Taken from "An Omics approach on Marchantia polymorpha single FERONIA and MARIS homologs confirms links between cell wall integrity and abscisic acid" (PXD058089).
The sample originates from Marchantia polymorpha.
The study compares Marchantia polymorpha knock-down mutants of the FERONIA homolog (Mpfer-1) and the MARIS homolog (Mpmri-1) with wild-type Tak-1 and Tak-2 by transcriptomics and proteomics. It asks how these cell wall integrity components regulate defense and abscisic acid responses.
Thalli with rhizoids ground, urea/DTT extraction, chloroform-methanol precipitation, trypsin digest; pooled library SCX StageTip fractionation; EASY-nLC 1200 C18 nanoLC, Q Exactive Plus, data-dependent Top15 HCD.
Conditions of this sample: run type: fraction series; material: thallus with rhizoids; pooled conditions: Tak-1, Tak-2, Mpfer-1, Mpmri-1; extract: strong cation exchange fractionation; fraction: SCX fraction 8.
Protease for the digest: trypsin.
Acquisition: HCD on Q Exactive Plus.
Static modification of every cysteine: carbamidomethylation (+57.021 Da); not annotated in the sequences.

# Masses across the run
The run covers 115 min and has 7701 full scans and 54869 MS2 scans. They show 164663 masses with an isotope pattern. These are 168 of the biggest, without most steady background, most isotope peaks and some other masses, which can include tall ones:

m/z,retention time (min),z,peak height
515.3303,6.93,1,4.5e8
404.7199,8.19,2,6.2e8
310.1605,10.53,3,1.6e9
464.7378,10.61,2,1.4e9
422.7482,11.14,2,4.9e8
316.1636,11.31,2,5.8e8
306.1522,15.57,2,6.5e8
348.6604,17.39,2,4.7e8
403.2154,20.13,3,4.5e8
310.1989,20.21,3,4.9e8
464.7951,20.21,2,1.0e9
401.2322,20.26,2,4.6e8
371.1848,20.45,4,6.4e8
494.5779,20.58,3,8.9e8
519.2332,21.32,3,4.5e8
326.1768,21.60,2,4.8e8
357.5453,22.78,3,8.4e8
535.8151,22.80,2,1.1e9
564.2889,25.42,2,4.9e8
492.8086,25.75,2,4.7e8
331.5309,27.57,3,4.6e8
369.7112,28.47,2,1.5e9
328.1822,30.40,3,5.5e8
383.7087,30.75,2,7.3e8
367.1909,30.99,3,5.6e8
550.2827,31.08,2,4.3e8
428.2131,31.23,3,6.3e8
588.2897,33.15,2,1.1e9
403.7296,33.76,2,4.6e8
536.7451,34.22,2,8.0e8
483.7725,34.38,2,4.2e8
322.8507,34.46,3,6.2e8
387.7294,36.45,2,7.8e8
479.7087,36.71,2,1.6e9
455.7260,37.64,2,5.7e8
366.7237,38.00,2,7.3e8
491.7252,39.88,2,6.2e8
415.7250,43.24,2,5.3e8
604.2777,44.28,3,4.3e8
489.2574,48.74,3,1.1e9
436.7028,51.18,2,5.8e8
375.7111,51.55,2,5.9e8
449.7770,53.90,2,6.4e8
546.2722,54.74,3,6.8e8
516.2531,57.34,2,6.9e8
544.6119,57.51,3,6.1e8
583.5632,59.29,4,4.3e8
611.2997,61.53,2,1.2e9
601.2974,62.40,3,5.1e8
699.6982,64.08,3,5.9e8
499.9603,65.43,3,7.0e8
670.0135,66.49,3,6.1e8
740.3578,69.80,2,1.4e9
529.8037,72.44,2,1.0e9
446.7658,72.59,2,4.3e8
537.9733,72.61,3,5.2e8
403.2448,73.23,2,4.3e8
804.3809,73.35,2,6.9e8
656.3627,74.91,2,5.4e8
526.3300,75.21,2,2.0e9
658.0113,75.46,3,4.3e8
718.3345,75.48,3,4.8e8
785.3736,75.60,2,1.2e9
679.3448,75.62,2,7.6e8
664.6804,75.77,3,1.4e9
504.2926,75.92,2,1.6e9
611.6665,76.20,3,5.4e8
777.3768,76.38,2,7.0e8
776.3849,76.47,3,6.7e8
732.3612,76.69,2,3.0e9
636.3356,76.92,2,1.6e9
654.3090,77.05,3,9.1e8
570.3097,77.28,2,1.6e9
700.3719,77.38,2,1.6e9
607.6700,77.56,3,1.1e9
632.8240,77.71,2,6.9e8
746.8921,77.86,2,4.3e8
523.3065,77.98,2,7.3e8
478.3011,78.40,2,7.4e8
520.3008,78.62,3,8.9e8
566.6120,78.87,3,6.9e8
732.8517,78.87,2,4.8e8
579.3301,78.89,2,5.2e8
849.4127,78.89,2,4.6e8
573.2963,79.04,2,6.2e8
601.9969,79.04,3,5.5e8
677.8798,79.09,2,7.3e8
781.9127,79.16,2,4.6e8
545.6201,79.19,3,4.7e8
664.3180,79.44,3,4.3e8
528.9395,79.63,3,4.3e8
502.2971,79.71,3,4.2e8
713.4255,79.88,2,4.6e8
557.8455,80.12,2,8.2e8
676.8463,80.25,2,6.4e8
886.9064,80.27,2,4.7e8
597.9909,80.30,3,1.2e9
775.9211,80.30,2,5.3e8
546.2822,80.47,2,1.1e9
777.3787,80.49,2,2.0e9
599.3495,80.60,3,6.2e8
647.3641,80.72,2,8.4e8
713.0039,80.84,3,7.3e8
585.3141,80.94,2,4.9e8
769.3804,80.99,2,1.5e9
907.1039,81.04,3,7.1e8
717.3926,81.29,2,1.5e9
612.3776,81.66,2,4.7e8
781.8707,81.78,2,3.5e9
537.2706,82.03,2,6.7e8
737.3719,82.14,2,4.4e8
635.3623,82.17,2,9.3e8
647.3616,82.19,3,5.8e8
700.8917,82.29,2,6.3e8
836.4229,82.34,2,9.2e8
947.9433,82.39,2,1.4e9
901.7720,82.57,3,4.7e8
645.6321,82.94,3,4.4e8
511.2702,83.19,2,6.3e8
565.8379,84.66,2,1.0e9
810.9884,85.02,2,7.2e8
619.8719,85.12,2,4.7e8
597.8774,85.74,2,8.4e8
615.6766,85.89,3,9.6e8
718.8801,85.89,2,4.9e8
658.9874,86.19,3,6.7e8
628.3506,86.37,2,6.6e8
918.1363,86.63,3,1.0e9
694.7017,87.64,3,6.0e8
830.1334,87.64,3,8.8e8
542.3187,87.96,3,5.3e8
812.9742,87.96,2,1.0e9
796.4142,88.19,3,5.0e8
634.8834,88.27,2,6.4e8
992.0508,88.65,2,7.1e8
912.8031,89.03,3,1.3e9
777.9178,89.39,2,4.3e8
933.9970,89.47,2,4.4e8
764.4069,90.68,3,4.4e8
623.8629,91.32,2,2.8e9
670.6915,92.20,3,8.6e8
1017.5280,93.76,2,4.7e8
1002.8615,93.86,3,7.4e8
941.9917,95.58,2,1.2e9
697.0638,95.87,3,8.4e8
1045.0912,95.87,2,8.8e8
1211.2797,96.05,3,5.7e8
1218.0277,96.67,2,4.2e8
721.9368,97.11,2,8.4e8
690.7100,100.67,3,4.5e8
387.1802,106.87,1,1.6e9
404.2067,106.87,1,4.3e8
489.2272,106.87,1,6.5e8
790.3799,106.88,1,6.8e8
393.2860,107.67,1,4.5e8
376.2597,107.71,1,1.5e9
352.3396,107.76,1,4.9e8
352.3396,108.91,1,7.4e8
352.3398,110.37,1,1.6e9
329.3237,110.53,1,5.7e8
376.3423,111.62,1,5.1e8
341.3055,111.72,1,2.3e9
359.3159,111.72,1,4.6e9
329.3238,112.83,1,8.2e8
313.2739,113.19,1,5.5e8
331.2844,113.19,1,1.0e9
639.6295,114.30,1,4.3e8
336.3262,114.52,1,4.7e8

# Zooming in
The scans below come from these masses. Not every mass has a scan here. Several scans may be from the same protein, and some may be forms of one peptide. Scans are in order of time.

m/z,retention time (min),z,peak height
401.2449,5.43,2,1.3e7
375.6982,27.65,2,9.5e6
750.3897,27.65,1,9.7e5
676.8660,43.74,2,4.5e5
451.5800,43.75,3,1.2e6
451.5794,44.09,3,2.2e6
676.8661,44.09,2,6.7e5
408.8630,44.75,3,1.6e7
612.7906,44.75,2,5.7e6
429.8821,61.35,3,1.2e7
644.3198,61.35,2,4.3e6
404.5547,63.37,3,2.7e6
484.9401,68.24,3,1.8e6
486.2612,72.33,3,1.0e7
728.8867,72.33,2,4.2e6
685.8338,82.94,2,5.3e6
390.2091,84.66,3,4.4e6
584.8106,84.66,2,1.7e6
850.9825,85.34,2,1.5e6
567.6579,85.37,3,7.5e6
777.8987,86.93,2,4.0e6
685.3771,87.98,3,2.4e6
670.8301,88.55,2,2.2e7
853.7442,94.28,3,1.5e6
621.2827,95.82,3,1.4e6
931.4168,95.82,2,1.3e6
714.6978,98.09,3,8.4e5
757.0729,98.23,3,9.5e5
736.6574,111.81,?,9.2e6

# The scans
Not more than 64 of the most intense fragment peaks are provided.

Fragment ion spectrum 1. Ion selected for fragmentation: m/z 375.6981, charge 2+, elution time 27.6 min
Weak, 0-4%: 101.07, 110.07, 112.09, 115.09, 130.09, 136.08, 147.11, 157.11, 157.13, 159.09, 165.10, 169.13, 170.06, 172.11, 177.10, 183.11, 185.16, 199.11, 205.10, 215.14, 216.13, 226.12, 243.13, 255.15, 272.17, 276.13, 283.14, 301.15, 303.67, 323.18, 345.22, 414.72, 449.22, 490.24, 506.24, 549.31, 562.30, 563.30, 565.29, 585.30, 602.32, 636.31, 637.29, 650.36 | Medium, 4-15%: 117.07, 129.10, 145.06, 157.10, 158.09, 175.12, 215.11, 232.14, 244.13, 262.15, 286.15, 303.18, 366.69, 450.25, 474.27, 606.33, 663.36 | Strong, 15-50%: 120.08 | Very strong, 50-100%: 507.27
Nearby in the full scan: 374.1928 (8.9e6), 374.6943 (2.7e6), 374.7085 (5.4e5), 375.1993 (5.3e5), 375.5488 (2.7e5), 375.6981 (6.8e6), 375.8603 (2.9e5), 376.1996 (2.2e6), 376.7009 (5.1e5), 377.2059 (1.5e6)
Marked peaks: 112.09 = Imm-R-NH3, 117.07 = a2, 120.08 = Imm-F, 129.10 = int. GV-CO, 145.06 = b2, 157.10 = int. GV, 157.11 = y1-H2O, 158.09 = y1-NH3, 175.12 = y1, 177.10 = int. GF-CO, 205.10 = int. GF, 215.11 = y2-NH3, 216.13 = a3, 226.12 = b3-H2O, 232.14 = y2, 244.13 = b3, 276.13 = int. GFA, 283.14 = b4-H2O, 286.15 = y3-NH3, 301.15 = b4, 303.18 = y3, 303.67 = y6^2, 366.69 = parent-H2O^2, 450.25 = y4, 490.24 = y5-NH3, 507.27 = y5, 606.33 = y6, 663.36 = y7
Possible peptides:
#1 SGVGFAGR (confidence 99%)

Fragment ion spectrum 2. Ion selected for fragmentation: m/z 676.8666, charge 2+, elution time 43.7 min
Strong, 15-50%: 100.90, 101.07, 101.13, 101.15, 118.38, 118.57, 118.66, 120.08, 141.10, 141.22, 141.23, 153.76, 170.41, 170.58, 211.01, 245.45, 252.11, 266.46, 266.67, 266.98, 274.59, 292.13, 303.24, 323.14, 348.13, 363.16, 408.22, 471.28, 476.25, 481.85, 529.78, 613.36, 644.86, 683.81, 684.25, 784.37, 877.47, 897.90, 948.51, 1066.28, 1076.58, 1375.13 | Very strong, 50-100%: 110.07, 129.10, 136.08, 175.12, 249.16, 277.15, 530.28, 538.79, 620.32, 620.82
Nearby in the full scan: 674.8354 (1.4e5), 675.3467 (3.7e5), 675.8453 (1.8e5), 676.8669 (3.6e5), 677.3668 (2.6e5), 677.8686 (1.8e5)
Marked peaks: 101.07 = Imm-Q, 129.10 = y1-H2O, 136.08 = Imm-Y, 249.16 = a2, 277.15 = b2, 363.16 = int. YQA, 476.25 = b4, 529.78 = y9-H2O^2, 530.28 = y9-NH3^2, 538.79 = y9^2, 620.32 = y10^2, 620.82 = y10^2 13C, 644.86 = parent-CH4SO^2, 877.47 = y7, 948.51 = y8, 1076.58 = y9
Possible peptides:
#1 IYQALQDVM[Oxidation]KK (confidence 90%)

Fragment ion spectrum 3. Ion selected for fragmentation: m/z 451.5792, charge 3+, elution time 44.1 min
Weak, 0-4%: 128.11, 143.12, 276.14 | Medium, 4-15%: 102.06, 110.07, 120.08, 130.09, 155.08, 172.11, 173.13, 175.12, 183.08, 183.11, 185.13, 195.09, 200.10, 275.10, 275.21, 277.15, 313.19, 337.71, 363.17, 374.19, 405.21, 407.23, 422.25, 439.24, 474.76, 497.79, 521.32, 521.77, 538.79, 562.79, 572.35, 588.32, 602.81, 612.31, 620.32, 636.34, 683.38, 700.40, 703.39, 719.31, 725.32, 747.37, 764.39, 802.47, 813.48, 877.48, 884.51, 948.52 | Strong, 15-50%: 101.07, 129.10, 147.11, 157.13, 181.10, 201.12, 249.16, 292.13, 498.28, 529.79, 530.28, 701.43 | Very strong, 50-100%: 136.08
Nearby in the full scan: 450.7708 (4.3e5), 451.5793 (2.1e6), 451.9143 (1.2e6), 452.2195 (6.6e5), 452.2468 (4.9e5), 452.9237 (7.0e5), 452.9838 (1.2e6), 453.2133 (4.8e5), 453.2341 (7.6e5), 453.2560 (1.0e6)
Same neutral mass as scan 2, at another charge and at about the same time. The peaks in common include scan 2's b2, y7, y8, y9^2 and y10^2.
Marked peaks: 101.07 = Imm-Q, 129.10 = y1-H2O, 130.09 = y1-NH3, 136.08 = Imm-Y, 147.11 = y1, 157.13 = int. AL-CO, 172.11 = int. QA-CO, 185.13 = int. AL, 200.10 = int. QA, 249.16 = a2, 275.21 = y2, 276.14 = int. M[Oxidation]K, 277.15 = b2, 292.13 = int. YQ, 313.19 = int. QAL, 363.17 = int. YQA, 374.19 = y6-NH3^2, 405.21 = b3, 422.25 = y3, 439.24 = y7^2, 474.76 = y8^2, 529.79 = y9-H2O^2, 530.28 = y9-NH3^2, 538.79 = y9^2, 620.32 = y10^2, 636.34 = y5, 747.37 = y6-NH3, 764.39 = y6, 813.48 = y7-CH4SO, 877.48 = y7, 884.51 = y8-CH4SO, 948.52 = y8
Possible peptides:
#1 IYQALQDVM[Oxidation]KK (confidence 99%)

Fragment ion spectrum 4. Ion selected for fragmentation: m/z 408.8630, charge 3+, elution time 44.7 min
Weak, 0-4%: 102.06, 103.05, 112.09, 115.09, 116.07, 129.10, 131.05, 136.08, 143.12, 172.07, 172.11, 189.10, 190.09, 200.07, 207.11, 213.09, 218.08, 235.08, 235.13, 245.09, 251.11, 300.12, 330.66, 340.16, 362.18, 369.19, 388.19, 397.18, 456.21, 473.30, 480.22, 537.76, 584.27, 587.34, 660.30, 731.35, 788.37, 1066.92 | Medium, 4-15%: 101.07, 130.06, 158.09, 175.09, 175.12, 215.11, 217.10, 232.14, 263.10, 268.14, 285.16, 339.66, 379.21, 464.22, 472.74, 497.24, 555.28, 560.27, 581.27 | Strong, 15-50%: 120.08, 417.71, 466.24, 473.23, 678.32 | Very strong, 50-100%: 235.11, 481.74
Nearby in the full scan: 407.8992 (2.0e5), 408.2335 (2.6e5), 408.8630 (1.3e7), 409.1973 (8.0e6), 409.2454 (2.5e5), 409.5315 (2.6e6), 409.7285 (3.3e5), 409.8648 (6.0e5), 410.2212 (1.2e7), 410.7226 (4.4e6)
Marked peaks: 101.07 = Imm-Q, 112.09 = Imm-R-NH3, 120.08 = Imm-F, 158.09 = y1-NH3, 175.12 = y1, 213.09 = int. PD, 215.11 = y2-NH3, 232.14 = y2, 235.11 = a2, 245.09 = b2-H2O, 263.10 = b2, 285.16 = int. QR, 300.12 = int. PDS, 330.66 = y6-H2O^2, 339.66 = y6^2, 362.18 = y3-NH3, 369.19 = int. RPD, 379.21 = y3, 417.71 = y7^2, 466.24 = y4, 472.74 = y8-H2O^2, 473.23 = y8-NH3^2, 481.74 = y8^2, 497.24 = int. QRPD, 555.28 = y9^2, 581.27 = y5, 660.30 = y6-H2O, 678.32 = y6
Possible peptides:
#1 DFQRPDSFGR (confidence 99%)

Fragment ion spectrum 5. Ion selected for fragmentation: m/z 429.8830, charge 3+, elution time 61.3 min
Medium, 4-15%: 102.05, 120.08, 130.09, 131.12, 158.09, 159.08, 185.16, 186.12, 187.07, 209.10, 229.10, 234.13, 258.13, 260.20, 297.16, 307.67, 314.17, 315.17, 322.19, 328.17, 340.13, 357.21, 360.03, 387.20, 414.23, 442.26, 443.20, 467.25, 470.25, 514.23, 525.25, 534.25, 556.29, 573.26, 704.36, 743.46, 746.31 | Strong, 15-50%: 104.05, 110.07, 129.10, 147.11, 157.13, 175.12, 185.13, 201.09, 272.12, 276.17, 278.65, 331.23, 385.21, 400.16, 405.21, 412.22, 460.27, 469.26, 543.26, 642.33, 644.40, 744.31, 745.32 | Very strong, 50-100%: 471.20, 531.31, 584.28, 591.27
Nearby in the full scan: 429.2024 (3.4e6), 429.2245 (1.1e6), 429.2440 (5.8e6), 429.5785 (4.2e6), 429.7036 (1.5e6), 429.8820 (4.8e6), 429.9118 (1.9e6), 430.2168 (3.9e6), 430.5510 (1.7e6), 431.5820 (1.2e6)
Marked peaks: 102.05 = Imm-E, 110.07 = Imm-H, 120.08 = Imm-F, 158.09 = y1-NH3, 175.12 = y1, 276.17 = y2, 322.19 = int. HAI, 387.20 = y3-H2O, 400.16 = b3, 405.21 = y3, 443.20 = a4, 469.26 = int. FHAI, 471.20 = b4, 534.25 = y4, 556.29 = a5, 573.26 = y5-H2O, 584.28 = b5, 591.27 = y5, 704.36 = y6
Possible peptides:
#1 DFHAIIGEETR (confidence 99%)

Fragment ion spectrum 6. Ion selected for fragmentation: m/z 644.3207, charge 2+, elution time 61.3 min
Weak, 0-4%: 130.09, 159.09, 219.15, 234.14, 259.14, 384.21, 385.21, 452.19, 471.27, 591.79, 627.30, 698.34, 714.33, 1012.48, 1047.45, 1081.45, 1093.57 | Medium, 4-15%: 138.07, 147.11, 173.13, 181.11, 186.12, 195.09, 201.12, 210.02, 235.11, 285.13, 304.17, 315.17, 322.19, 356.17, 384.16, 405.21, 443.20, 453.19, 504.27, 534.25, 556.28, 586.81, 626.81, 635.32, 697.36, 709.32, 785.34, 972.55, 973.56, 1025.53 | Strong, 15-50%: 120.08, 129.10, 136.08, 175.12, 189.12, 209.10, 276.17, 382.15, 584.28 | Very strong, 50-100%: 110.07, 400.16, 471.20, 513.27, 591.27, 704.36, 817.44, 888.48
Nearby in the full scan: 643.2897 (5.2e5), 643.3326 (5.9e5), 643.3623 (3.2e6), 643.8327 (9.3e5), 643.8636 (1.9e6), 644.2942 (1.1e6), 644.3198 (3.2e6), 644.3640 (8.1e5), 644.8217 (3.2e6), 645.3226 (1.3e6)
The same neutral mass as scan 5, at another charge and at about the same time. The peaks in common include scan 5's b4, b5, y1, y2, y3, y4, y5 and y6.
Marked peaks: 110.07 = Imm-H, 120.08 = Imm-F, 175.12 = y1, 181.11 = int. HA-CO, 209.10 = int. HA, 235.11 = a2, 259.14 = y2-NH3, 276.17 = y2, 285.13 = int. FH, 322.19 = int. HAI, 356.17 = int. FHA, 382.15 = b3-H2O, 400.16 = b3, 405.21 = y3, 443.20 = a4, 453.19 = b4-H2O, 471.20 = b4, 504.27 = y9-H2O^2, 513.27 = y9^2, 534.25 = y4, 556.28 = a5, 584.28 = b5, 586.81 = y10^2, 591.27 = y5, 635.32 = parent-H2O^2, 697.36 = b6, 704.36 = y6, 817.44 = y7, 888.48 = y8, 1025.53 = y9
Possible peptides:
#1 DFHAIIGEETR (confidence 99%)

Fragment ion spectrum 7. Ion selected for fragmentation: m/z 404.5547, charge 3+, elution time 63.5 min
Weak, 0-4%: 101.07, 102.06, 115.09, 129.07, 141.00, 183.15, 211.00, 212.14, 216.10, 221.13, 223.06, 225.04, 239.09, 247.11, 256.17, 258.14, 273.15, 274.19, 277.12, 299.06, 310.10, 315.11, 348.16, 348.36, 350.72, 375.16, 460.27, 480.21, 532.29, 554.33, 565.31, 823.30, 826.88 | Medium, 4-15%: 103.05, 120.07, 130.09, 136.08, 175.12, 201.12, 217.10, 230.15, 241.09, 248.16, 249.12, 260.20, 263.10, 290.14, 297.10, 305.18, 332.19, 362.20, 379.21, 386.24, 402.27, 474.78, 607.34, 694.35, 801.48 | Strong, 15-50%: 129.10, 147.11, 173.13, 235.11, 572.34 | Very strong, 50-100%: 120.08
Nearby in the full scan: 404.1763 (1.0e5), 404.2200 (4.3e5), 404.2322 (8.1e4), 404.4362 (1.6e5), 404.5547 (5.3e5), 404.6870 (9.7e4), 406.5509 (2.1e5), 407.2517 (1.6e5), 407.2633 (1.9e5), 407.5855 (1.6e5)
Marked peaks: 101.07 = Imm-Q, 120.08 = Imm-F, 129.10 = y1-H2O, 130.09 = y1-NH3, 147.11 = y1, 173.13 = int. LS-CO, 201.12 = int. LS, 212.14 = int. TK-H2O, 216.10 = int. SQ, 221.13 = int. FT-CO, 230.15 = int. TK, 235.11 = a2, 249.12 = int. FT, 258.14 = y2-NH3, 263.10 = b2, 350.72 = y6^2, 362.20 = y3, 474.78 = y8^2, 532.29 = y9^2, 554.33 = y5-H2O, 572.34 = y5, 801.48 = y7
Possible peptides:
#1 FDFTKPLSQK as its M+1 isotope (confidence 99%)

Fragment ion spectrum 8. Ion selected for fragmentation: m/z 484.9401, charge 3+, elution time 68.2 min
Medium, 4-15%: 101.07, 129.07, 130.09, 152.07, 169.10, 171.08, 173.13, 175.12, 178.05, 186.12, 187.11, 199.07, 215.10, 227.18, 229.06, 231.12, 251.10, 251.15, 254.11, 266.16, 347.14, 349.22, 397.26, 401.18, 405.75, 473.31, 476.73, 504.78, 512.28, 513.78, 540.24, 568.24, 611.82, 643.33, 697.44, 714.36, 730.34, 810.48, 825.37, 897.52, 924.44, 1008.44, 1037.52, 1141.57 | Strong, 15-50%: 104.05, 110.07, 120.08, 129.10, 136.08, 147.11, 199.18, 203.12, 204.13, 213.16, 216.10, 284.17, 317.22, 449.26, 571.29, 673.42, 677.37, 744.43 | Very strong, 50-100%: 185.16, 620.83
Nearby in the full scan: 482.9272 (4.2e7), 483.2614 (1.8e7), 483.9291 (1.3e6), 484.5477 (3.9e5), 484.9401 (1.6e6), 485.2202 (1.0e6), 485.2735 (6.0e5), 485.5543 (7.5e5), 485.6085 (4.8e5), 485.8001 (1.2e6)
Marked peaks: 110.07 = Imm-H, 129.10 = y1-H2O, 130.09 = y1-NH3, 147.11 = y1, 185.16 = a2, 186.12 = y2-H2O, 187.11 = y2-NH3, 204.13 = y2, 213.16 = b2, 215.10 = int. VD, 317.22 = y3, 405.75 = y8^2, 449.26 = y9^2, 473.31 = y5, 504.78 = y10-H2O^2, 513.78 = y10^2, 571.29 = y11^2, 611.82 = y12-H2O^2, 620.83 = y12^2, 643.33 = b6, 673.42 = y7, 677.37 = y13^2, 810.48 = y8, 897.52 = y9, 1037.52 = b10, 1141.57 = y11
Possible peptides:
#1 VLVDESHSLGVLGK (confidence 99%)
Apparently also in the isolation window: TNMVDYAM[Oxidation]DIHK (3+), giving 216.10 = b2, 284.17 = y2, 347.14 = b3, 397.26 = y3, 512.28 = y4, 1008.44 = y8

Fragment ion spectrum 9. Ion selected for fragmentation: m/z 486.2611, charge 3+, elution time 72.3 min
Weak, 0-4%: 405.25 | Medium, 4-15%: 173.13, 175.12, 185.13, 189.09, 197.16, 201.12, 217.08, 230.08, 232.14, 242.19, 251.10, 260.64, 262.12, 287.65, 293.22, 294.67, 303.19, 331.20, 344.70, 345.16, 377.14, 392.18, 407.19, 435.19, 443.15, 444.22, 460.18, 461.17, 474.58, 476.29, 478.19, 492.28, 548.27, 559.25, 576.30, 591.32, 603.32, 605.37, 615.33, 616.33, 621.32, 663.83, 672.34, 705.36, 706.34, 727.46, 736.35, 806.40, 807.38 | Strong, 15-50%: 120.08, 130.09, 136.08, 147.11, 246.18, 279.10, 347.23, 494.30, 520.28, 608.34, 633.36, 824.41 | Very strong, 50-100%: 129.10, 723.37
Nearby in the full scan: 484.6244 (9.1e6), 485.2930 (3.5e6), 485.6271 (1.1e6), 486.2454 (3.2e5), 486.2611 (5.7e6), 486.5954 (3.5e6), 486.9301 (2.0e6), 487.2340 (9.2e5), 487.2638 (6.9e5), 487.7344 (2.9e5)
Marked peaks: 120.08 = Imm-F, 129.10 = y1-H2O, 130.09 = y1-NH3, 136.08 = Imm-Y, 147.11 = y1, 173.13 = int. TV-CO, 189.09 = int. TD-CO, 201.12 = int. TV, 217.08 = int. TD, 230.08 = int. DN, 242.19 = b2, 246.18 = y2, 251.10 = int. YD-CO, 260.64 = b4^2, 262.12 = int. NF, 279.10 = int. YD, 347.23 = y3, 377.14 = int. DNF, 392.18 = int. YDL, 405.25 = b3, 407.19 = int. KYD, 476.29 = y4-H2O, 478.19 = int. TDNF, 492.28 = a4, 494.30 = y4, 520.28 = b4, 591.32 = y5-NH3, 605.37 = a5, 608.34 = y5, 616.33 = b5-NH3, 633.36 = b5, 663.83 = y11-NH3^2, 672.34 = y11^2, 705.36 = y6-H2O, 706.34 = y6-NH3, 723.37 = y6, 806.40 = y7-H2O, 807.38 = y7-NH3, 824.41 = y7
Possible peptides:
#1 LKYDLTDNFTVK (confidence 99%)

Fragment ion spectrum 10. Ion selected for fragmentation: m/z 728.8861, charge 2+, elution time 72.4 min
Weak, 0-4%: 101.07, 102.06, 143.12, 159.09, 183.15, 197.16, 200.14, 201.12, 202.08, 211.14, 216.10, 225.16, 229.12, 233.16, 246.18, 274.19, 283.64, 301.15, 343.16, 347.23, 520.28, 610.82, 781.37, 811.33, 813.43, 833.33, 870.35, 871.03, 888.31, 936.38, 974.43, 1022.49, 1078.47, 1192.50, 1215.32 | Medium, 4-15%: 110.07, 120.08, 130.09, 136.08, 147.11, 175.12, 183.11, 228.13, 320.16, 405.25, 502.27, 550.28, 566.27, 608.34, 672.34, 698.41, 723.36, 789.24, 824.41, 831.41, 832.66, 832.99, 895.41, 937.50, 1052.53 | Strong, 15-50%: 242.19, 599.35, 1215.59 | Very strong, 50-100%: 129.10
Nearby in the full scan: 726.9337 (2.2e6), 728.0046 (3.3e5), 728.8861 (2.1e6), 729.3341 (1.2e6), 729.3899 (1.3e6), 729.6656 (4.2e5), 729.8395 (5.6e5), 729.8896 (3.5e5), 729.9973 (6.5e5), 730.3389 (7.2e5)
Same neutral mass as scan 9, in a different charge state and at about the same time. The peaks in common include scan 9's b4, y1, y2, y3, y5, y6, y7 and y11^2.
Marked peaks: 120.08 = Imm-F, 129.10 = y1-H2O, 130.09 = y1-NH3, 136.08 = Imm-Y, 147.11 = y1, 225.16 = b2-NH3, 242.19 = b2, 246.18 = y2, 347.23 = y3, 405.25 = b3, 520.28 = b4, 608.34 = y5, 672.34 = y11^2, 723.36 = y6, 824.41 = y7, 937.50 = y8, 1052.53 = y9, 1215.59 = y10
Possible peptides:
#1 LKYDLTDNFTVK (confidence 99%)

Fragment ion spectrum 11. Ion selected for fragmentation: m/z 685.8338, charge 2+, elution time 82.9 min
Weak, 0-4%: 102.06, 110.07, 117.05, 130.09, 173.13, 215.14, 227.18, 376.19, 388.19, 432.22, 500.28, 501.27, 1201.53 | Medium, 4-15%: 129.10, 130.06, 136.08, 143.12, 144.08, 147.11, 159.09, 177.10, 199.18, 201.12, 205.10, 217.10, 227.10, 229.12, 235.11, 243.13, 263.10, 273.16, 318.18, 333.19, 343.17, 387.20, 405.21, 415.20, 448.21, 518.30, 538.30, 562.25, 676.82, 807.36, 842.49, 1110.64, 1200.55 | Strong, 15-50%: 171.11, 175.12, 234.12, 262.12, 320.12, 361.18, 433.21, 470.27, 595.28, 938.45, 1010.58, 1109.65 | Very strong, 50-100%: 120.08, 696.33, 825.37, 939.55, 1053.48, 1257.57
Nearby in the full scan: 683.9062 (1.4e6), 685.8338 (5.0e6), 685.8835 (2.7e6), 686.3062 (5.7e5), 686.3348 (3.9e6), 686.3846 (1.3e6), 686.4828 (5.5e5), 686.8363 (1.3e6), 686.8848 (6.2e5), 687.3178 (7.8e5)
Marked peaks: 102.06 = Imm-E, 120.08 = Imm-F, 143.12 = a2, 171.11 = b2, 175.12 = y1, 177.10 = int. GF-CO, 201.12 = int. DI-CO, 205.10 = int. GF, 215.14 = int. IE-CO, 217.10 = int. FS-H2O, 229.12 = int. DI, 235.11 = int. FS, 243.13 = int. IE, 263.10 = int. FD, 318.18 = b3, 320.12 = int. GFD, 343.17 = y3-H2O, 361.18 = y3, 376.19 = int. FDI, 405.21 = a4, 415.20 = b4-H2O, 433.21 = b4, 448.21 = y4, 595.28 = y5, 676.82 = parent-H2O^2, 696.33 = y6, 807.36 = y7-H2O, 825.37 = y7, 938.45 = y8, 1053.48 = y9, 1200.55 = y10, 1257.57 = y11
Possible peptides:
#1 IGFDIETFSGER (confidence 99%)
Apparently also in the isolation window: NFVAPPNMIVIR (2+), giving 262.12 = b2, 432.22 = b4, 842.49 = y7, 939.55 = y8, 1010.58 = y9, 1109.65 = y10

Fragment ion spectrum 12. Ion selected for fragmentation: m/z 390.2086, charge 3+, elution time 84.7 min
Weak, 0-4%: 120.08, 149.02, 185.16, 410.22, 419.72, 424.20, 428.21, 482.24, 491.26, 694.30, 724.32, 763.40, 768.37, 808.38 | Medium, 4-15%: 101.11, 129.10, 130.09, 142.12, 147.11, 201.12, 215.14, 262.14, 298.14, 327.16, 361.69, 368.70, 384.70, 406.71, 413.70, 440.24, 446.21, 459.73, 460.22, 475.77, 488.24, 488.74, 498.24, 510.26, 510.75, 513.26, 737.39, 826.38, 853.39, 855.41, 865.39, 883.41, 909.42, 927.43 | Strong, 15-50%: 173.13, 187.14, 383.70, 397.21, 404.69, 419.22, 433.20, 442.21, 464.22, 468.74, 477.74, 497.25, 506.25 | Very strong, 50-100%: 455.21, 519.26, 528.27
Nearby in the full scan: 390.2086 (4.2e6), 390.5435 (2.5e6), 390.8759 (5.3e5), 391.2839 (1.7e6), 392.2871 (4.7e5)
Marked peaks: 101.11 = Imm-K, 129.10 = y1-H2O, 130.09 = y1-NH3, 147.11 = y1, 173.13 = a2, 201.12 = b2, 384.70 = y6^2, 428.21 = y7^2, 519.26 = y9-H2O^2, 528.27 = y9^2, 768.37 = y6, 855.41 = y7, 909.42 = b8
Possible peptides:
#1 LSISETYDLK (confidence 99%)

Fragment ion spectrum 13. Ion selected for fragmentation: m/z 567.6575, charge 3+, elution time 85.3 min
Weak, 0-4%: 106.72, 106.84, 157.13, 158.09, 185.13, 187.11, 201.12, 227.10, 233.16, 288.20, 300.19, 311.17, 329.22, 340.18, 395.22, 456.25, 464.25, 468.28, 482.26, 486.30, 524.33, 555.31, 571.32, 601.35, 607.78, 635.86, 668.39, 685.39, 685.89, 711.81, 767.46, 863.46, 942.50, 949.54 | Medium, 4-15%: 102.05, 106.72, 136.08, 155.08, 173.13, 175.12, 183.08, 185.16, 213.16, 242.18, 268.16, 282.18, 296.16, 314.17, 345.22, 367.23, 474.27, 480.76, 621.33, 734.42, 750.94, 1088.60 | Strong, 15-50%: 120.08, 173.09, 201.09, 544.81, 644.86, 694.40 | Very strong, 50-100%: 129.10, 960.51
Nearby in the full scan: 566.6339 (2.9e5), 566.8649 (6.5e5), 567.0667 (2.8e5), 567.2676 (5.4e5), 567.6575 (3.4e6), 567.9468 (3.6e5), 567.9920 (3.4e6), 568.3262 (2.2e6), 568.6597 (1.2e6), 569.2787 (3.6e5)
Marked peaks: 102.05 = a1, 120.08 = Imm-F, 157.13 = int. AL-CO, 158.09 = y1-NH3, 173.09 = a2, 173.13 = int. SL-CO, 175.12 = y1, 183.08 = b2-H2O, 185.13 = int. AL, 185.16 = int. LV-CO, 187.11 = int. VS, 201.09 = b2, 201.12 = int. SL, 213.16 = int. LV, 227.10 = int. PE, 242.18 = int. LK, 282.18 = int. LVS-H2O, 288.20 = y2, 296.16 = b3-H2O, 300.19 = int. LVS, 311.17 = y5^2, 314.17 = b3, 329.22 = int. SLK, 340.18 = int. PEL, 345.22 = y3, 456.25 = y4-H2O, 468.28 = int. LKPE, 474.27 = y4, 480.76 = y8^2, 482.26 = b5-H2O, 544.81 = y9^2, 601.35 = y10^2, 621.33 = y5, 635.86 = y11-H2O^2, 644.86 = y11^2, 685.39 = y12-H2O^2, 685.89 = y12-H2O^2 13C, 694.40 = y12^2, 734.42 = y6, 750.94 = y13^2, 863.46 = y7, 942.50 = y8-H2O, 949.54 = b9-H2O, 960.51 = y8, 1088.60 = y9
Possible peptides:
#1 EALVSLKPELFEGLR (confidence 99%)

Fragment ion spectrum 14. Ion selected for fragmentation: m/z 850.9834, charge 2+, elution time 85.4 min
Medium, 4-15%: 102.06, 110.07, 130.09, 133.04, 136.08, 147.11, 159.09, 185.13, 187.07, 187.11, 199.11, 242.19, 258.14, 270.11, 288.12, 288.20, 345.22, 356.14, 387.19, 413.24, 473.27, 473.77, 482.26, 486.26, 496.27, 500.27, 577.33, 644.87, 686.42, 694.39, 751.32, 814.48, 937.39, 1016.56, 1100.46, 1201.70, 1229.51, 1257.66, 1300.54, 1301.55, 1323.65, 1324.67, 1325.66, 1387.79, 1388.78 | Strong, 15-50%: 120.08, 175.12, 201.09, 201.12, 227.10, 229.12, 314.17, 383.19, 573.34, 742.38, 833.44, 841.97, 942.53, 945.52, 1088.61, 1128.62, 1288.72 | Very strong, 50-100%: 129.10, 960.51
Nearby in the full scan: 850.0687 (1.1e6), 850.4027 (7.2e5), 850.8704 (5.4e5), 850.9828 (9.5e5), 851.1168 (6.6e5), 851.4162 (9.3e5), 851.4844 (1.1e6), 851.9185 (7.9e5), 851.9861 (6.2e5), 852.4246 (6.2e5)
Same neutral mass as scan 13, at another charge and at about the same time. Recurring here: that scan's b3, y1, y2, y3, y8, y9, y11^2 and y12^2.
Marked peaks: 102.06 = a1, 120.08 = Imm-F, 175.12 = y1, 185.13 = int. AL, 187.11 = int. VS, 199.11 = int. PE-CO, 201.09 = b2, 201.12 = int. SL, 227.10 = int. PE, 242.19 = int. LK, 288.20 = y2, 314.17 = b3, 345.22 = y3, 413.24 = b4, 482.26 = b5-H2O, 500.27 = b5, 644.87 = y11^2, 694.39 = y12^2, 841.97 = parent-H2O^2, 960.51 = y8, 1088.61 = y9, 1201.70 = y10, 1288.72 = y11, 1387.79 = y12
Possible peptides:
#1 EALVSLKPELFEGLR (confidence 99%)
Apparently also in the isolation window: GETLAEYWWCTER (2+), giving 187.07 = b2, 288.12 = b3, 751.32 = y5, 937.39 = y6, 1100.46 = y7, 1229.51 = y8, 1300.54 = y9

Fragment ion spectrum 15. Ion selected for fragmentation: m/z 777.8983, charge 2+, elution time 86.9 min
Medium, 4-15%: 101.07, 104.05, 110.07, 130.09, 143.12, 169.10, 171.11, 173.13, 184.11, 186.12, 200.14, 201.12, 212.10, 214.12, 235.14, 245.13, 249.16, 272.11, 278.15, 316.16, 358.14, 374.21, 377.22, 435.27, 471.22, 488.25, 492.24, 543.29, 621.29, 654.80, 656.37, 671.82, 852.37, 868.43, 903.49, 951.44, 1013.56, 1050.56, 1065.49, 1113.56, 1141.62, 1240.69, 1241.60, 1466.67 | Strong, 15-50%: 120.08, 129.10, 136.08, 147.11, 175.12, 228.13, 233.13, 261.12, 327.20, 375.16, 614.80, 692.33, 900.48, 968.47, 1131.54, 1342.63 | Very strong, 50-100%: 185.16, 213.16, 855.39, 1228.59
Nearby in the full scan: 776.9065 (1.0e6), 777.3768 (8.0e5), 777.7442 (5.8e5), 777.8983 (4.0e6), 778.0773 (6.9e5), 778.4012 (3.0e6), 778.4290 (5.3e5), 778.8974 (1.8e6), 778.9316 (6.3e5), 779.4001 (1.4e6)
Marked peaks: 104.05 = Imm-M, 129.10 = y1-H2O, 130.09 = y1-NH3, 136.08 = Imm-Y, 147.11 = y1, 184.11 = int. NP-CO, 185.16 = a2, 200.14 = int. IN-CO, 212.10 = int. NP, 213.16 = b2, 228.13 = int. IN, 261.12 = y2-NH3, 278.15 = y2, 327.20 = b3, 374.21 = int. PYL, 375.16 = int. NPY, 377.22 = y3, 488.25 = int. INPY, 492.24 = y4, 614.80 = y10^2, 621.29 = y5, 671.82 = y11^2, 692.33 = y6, 855.39 = y7, 951.44 = y8-NH3, 968.47 = y8, 1131.54 = y9, 1228.59 = y10, 1342.63 = y11
Possible peptides:
#1 VINPYLYAEDVMK (confidence 99%)
Apparently also in the isolation window: APFVQIPLGITEDR (2+), giving 169.10 = b2, 175.12 = y1, 316.16 = b3, 543.29 = b5, 656.37 = b6, 900.48 = y8, 1013.56 = y9, 1141.62 = y10, 1240.69 = y11

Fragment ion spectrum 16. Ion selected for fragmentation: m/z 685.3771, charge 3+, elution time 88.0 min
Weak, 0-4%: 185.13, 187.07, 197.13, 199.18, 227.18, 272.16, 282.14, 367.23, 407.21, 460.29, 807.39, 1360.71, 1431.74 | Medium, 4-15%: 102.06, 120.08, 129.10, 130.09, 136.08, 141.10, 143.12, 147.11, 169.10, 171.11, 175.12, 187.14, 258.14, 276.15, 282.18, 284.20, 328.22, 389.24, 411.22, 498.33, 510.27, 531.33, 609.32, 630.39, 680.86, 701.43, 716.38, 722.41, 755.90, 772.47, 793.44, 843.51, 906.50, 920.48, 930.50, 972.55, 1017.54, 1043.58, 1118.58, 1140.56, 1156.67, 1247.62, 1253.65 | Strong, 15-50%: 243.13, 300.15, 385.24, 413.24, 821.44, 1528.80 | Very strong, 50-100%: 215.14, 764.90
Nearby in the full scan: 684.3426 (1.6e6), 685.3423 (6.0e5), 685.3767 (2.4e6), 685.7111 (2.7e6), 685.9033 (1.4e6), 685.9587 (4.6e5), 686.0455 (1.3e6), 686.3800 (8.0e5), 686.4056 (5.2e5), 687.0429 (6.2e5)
Marked peaks: 102.06 = Imm-E, 129.10 = y1-H2O, 130.09 = y1-NH3, 136.08 = Imm-Y, 141.10 = int. PA-CO, 143.12 = int. GI-CO, 147.11 = y1, 169.10 = int. PA, 171.11 = int. GI, 185.13 = int. AL, 187.07 = int. EG, 199.18 = int. II-CO, 215.14 = a2, 227.18 = int. II, 243.13 = b2, 258.14 = y2-H2O, 272.16 = a3, 276.15 = y2, 282.14 = b3-H2O, 282.18 = int. IPA, 284.20 = int. GII, 300.15 = b3, 385.24 = a4, 389.24 = y3, 411.22 = int. PALE, 413.24 = b4, 609.32 = y5, 680.86 = y12^2, 716.38 = y13^2, 722.41 = y6, 755.90 = y14-H2O^2, 764.90 = y14^2, 793.44 = y7, 821.44 = y15^2, 906.50 = y17^2, 930.50 = y8, 1017.54 = y9, 1118.58 = y10, 1247.62 = y11, 1360.71 = y12, 1431.74 = y13, 1528.80 = y14
Possible peptides:
#1 LEGIIPALETSHALGYLEK (confidence 99%)

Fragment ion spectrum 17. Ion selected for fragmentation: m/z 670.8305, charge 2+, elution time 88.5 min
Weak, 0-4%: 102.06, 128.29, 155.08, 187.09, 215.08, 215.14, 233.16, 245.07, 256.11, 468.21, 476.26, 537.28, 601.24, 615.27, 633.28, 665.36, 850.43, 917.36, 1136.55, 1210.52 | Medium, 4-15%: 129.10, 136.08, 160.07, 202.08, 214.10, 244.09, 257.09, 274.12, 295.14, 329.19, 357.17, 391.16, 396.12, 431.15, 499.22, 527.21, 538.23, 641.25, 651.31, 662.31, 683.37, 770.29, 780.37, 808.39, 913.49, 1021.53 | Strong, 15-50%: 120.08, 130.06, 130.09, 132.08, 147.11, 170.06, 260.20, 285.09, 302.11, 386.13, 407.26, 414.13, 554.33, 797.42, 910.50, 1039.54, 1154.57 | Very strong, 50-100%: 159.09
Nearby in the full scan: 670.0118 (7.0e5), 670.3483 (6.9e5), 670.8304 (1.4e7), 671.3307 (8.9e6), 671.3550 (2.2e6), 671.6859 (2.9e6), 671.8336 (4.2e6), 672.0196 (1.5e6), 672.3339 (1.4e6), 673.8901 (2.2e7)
Marked peaks: 102.06 = Imm-E, 120.08 = Imm-F, 129.10 = y1-H2O, 130.09 = y1-NH3, 147.11 = y1, 159.09 = Imm-W, 244.09 = int. NE, 245.07 = int. DE, 260.20 = y2, 274.12 = a2, 295.14 = int. FF, 302.11 = b2, 357.17 = int. ELN, 391.16 = int. NEF, 407.26 = y3, 431.15 = b3, 538.23 = int. NEFF, 554.33 = y4, 641.25 = b5-NH3, 662.31 = parent-NH3^2, 665.36 = y5-H2O, 683.37 = y5, 770.29 = b6-NH3, 797.42 = y6, 910.50 = y7, 917.36 = b7-NH3, 1021.53 = y8-H2O, 1039.54 = y8, 1136.55 = y9-H2O, 1154.57 = y9
Possible peptides:
#1 WDELNEFFIK (confidence 99%)

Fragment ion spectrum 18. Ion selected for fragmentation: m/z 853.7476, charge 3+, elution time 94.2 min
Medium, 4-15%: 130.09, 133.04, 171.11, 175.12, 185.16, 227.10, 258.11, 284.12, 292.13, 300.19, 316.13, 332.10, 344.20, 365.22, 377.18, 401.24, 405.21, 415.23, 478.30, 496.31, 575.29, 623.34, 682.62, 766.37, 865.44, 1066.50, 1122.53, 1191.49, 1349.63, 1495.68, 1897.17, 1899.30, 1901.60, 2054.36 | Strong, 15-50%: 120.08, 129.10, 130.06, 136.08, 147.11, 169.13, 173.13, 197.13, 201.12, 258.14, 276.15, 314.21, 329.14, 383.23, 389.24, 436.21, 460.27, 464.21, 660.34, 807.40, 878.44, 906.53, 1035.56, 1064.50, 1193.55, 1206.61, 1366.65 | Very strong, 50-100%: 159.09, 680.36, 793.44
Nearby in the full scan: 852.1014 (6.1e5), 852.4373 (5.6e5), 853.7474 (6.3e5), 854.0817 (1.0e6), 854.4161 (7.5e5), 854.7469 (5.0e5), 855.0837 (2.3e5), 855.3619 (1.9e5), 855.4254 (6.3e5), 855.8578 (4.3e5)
Marked peaks: 120.08 = Imm-F, 129.10 = y1-H2O, 130.06 = y2-NH3^2, 130.09 = y1-NH3, 133.04 = Imm-C(cam), 136.08 = Imm-Y, 147.11 = y1, 159.09 = Imm-W, 169.13 = int. PV-CO, 171.11 = int. LG, 197.13 = int. PV, 227.10 = b2-NH3, 258.14 = y2-H2O, 276.15 = y2, 284.12 = b3-NH3, 292.13 = int. GYA, 316.13 = int. WE, 332.10 = int. CGN, 344.20 = int. PVF, 389.24 = y3, 415.23 = int. PVFA, 436.21 = a4, 460.27 = y4, 464.21 = b4, 623.34 = y5, 660.34 = b6, 680.36 = y6, 793.44 = y7, 807.40 = b7, 878.44 = b8, 906.53 = y8, 1035.56 = y9, 1064.50 = b9, 1193.55 = b10, 1206.61 = y11, 1349.63 = y12-NH3, 1366.65 = y12, 1495.68 = y13
Possible peptides:
#1 DKGYPVFAWECGNELLGYAIEK (confidence 99%)

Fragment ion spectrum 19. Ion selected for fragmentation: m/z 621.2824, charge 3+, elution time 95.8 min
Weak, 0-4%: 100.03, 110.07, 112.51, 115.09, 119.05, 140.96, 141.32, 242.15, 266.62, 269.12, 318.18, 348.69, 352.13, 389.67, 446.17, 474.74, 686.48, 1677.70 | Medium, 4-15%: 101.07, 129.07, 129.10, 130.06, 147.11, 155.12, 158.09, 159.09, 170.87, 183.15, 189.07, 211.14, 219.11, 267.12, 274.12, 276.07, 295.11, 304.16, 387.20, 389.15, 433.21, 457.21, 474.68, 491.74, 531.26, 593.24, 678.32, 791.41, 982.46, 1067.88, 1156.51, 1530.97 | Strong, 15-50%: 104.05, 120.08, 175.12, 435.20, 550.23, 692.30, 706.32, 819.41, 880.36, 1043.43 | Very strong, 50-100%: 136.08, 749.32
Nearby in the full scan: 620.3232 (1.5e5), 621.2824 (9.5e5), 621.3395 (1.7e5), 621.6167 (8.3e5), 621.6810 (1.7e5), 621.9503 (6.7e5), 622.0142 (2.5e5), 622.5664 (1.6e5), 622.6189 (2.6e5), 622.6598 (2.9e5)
Marked peaks: 101.07 = int. GA-CO, 104.05 = Imm-M, 120.08 = Imm-F, 129.07 = int. GA, 136.08 = Imm-Y, 158.09 = y1-NH3, 175.12 = y1, 189.07 = int. MG, 267.12 = int. YM-CO, 274.12 = int. CI, 295.11 = int. YM, 304.16 = y2, 318.18 = b3, 352.13 = int. YMG, 387.20 = int. CII, 389.15 = int. LDC, 433.21 = b4, 435.20 = y3, 446.17 = int. GLDC, 550.23 = y4, 593.24 = b5, 678.32 = a6, 692.30 = y6, 706.32 = b6, 749.32 = y7, 791.41 = a7, 819.41 = b7, 880.36 = y8, 982.46 = b8, 1043.43 = y9, 1156.51 = y10
Possible peptides:
#1 FGLDCIIYMGAADMER (confidence 99%)

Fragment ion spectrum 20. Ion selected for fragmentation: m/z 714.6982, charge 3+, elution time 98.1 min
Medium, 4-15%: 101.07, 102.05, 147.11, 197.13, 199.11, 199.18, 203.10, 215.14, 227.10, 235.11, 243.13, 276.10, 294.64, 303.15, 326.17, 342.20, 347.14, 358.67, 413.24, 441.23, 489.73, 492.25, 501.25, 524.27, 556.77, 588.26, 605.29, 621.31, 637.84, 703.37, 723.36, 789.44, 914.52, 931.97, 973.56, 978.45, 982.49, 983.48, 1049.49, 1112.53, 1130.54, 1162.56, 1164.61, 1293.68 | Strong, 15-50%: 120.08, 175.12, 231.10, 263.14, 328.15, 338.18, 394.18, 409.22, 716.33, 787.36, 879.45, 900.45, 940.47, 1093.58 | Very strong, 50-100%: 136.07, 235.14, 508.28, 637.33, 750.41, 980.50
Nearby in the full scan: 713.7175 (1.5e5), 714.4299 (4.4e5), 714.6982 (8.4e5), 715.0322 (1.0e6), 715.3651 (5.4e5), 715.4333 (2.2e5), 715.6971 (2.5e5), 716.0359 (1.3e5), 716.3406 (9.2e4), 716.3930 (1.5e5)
Marked peaks: 101.07 = Imm-Q, 102.05 = Imm-E, 136.07 = Imm-Y, 175.12 = y1, 197.13 = int. VP, 199.11 = int. PE-CO, 203.10 = int. ET-CO, 215.14 = int. TL, 227.10 = int. PE, 231.10 = int. ET, 235.11 = int. AY, 235.14 = a2, 243.13 = int. EL, 263.14 = b2, 276.10 = int. M[Oxidation]Q, 326.17 = int. VPE, 328.15 = int. PET, 338.18 = y2, 342.20 = int. LEV, 347.14 = int. M[Oxidation]QA, 409.22 = y3, 413.24 = int. LEVA, 441.23 = int. PETL, 508.28 = y4, 588.26 = int. PETLM[Oxidation], 637.33 = y5, 637.84 = y11-H2O^2, 703.37 = b6, 716.33 = int. PETLM[Oxidation]Q, 750.41 = y6, 879.45 = y7, 940.47 = y16^2, 978.45 = b8, 980.50 = y8, 1049.49 = b9, 1093.58 = y9, 1162.56 = b10, 1164.61 = y10
Possible peptides:
#1 YVPETLM[Oxidation]QALTELEVAYR (confidence 99%)

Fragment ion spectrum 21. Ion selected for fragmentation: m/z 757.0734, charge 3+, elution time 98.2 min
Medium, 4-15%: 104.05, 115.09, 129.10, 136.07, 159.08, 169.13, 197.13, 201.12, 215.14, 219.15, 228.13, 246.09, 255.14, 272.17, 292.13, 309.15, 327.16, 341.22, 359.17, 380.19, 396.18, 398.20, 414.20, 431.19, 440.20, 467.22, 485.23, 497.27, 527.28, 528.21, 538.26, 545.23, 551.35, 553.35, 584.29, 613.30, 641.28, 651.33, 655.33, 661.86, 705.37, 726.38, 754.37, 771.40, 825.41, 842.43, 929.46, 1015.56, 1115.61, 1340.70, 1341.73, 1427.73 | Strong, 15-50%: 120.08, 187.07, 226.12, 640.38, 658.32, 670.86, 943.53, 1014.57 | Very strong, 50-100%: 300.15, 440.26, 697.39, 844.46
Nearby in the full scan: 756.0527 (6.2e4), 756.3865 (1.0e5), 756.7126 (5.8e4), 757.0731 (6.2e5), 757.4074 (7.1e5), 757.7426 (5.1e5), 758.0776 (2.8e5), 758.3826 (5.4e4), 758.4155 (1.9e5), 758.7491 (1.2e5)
Marked peaks: 104.05 = Imm-M, 120.08 = Imm-F, 159.08 = a2, 187.07 = b2, 201.12 = int. SL, 226.12 = int. PQ, 228.13 = int. NL, 246.09 = int. MN, 255.14 = y2-NH3, 272.17 = y2, 292.13 = int. FGS, 300.15 = b3, 309.15 = int. PQT-H2O, 327.16 = int. PQT, 341.22 = int. NLL, 359.17 = int. LMN, 398.20 = int. PQTA, 414.20 = int. SPQT, 431.19 = b4, 440.26 = y4, 497.27 = int. PQTAV, 528.21 = b5-NH3, 545.23 = b5, 553.35 = y5, 640.38 = y6, 658.32 = b6, 661.86 = y13-H2O^2, 670.86 = y13^2, 697.39 = y7, 705.37 = y14-H2O^2, 754.37 = b7-NH3, 771.40 = b7, 825.41 = b8-NH3, 842.43 = b8, 844.46 = y8, 929.46 = b9, 943.53 = y9, 1014.57 = y10, 1115.61 = y11
Possible peptides:
#1 DALMNLLASPQTAVFGSLPAPR (confidence 99%)

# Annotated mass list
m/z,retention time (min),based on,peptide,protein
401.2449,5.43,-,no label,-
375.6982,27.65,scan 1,SGVGFAGR,Uncharacterized protein (A0A176WQ12)
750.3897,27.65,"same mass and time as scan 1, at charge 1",SGVGFAGR,Uncharacterized protein (A0A176WQ12)
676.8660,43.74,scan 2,IYQALQDVM[Oxidation]KK,Beta-glucuronidase C-terminal domain-containing protein (A0A176VIG2)
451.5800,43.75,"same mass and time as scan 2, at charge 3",IYQALQDVM[Oxidation]KK,Beta-glucuronidase C-terminal domain-containing protein (A0A176VIG2)
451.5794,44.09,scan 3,IYQALQDVM[Oxidation]KK,Beta-glucuronidase C-terminal domain-containing protein (A0A176VIG2)
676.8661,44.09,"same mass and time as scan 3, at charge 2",IYQALQDVM[Oxidation]KK,Beta-glucuronidase C-terminal domain-containing protein (A0A176VIG2)
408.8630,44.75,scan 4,DFQRPDSFGR,Tryptophan synthase (A0A176W176)
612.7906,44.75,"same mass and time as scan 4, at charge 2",DFQRPDSFGR,Tryptophan synthase (A0A176W176)
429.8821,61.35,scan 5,DFHAIIGEETR,Tryptophan synthase (A0A176W176)
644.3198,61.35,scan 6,DFHAIIGEETR,Tryptophan synthase (A0A176W176)
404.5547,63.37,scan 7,FDFTKPLSQK as its M+1 isotope,Uncharacterized protein (A0A176WQ12)
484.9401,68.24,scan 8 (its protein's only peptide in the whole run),VLVDESHSLGVLGK,serine C-palmitoyltransferase (A0A176W3M5) (rests on one peptide)
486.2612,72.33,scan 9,LKYDLTDNFTVK,Uncharacterized protein (A0A176WQ12)
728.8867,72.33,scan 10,LKYDLTDNFTVK,Uncharacterized protein (A0A176WQ12)
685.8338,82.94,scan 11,IGFDIETFSGER,AAA+ ATPase domain-containing protein (A0A176W8U7)
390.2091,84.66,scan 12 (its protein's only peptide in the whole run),LSISETYDLK,"SERPINA1 of Bos taurus, a contaminant (rests on one peptide)"
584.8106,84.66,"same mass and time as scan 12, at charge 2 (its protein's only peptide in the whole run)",LSISETYDLK,"SERPINA1 of Bos taurus, a contaminant (rests on one peptide)"
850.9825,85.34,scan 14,EALVSLKPELFEGLR,Uncharacterized protein (A0A176WQ12)
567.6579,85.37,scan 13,EALVSLKPELFEGLR,Uncharacterized protein (A0A176WQ12)
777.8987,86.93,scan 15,VINPYLYAEDVMK,Beta-glucuronidase C-terminal domain-containing protein (A0A176VIG2)
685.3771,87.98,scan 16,LEGIIPALETSHALGYLEK,Tryptophan synthase (A0A176W176)
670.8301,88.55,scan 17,WDELNEFFIK,Beta-glucuronidase C-terminal domain-containing protein (A0A176VIG2)
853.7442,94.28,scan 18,DKGYPVFAWECGNELLGYAIEK,Beta-glucuronidase C-terminal domain-containing protein (A0A176VIG2)
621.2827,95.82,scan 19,FGLDCIIYMGAADMER,Tryptophan synthase (A0A176W176)
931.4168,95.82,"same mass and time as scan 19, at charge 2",FGLDCIIYMGAADMER,Tryptophan synthase (A0A176W176)
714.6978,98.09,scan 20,YVPETLM[Oxidation]QALTELEVAYR,Tryptophan synthase (A0A176W176)
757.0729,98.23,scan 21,DALMNLLASPQTAVFGSLPAPR,AAA+ ATPase domain-containing protein (A0A176W8U7)
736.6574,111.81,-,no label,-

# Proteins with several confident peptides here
- Scans 1, 7, 9, 10, 13 and 14: 4 peptides of Uncharacterized protein (AXG93_1550s1140, A0A176WQ12). These scans cover residues 47-71, 127-138 and 202-209 of its 316 residues.
- Scans 2, 3, 15, 17 and 18: 4 peptides of Beta-glucuronidase C-terminal domain-containing protein (AXG93_154s2040, A0A176VIG2). These scans cover residues 139-148, 190-224 and 304-314 of its 523 residues.
- Scans 4, 5, 6, 16, 19 and 20: 5 peptides of Tryptophan synthase (AXG93_1712s1250, A0A176W176). These scans cover residues 81-90, 98-115, 214-229, 291-301 and 438-456 of its 488 residues.
- Scans 11 and 21: 2 peptides of AAA+ ATPase domain-containing protein (AXG93_146s1160, A0A176W8U7). These scans cover residues 64-75 and 133-154 of its 256 residues.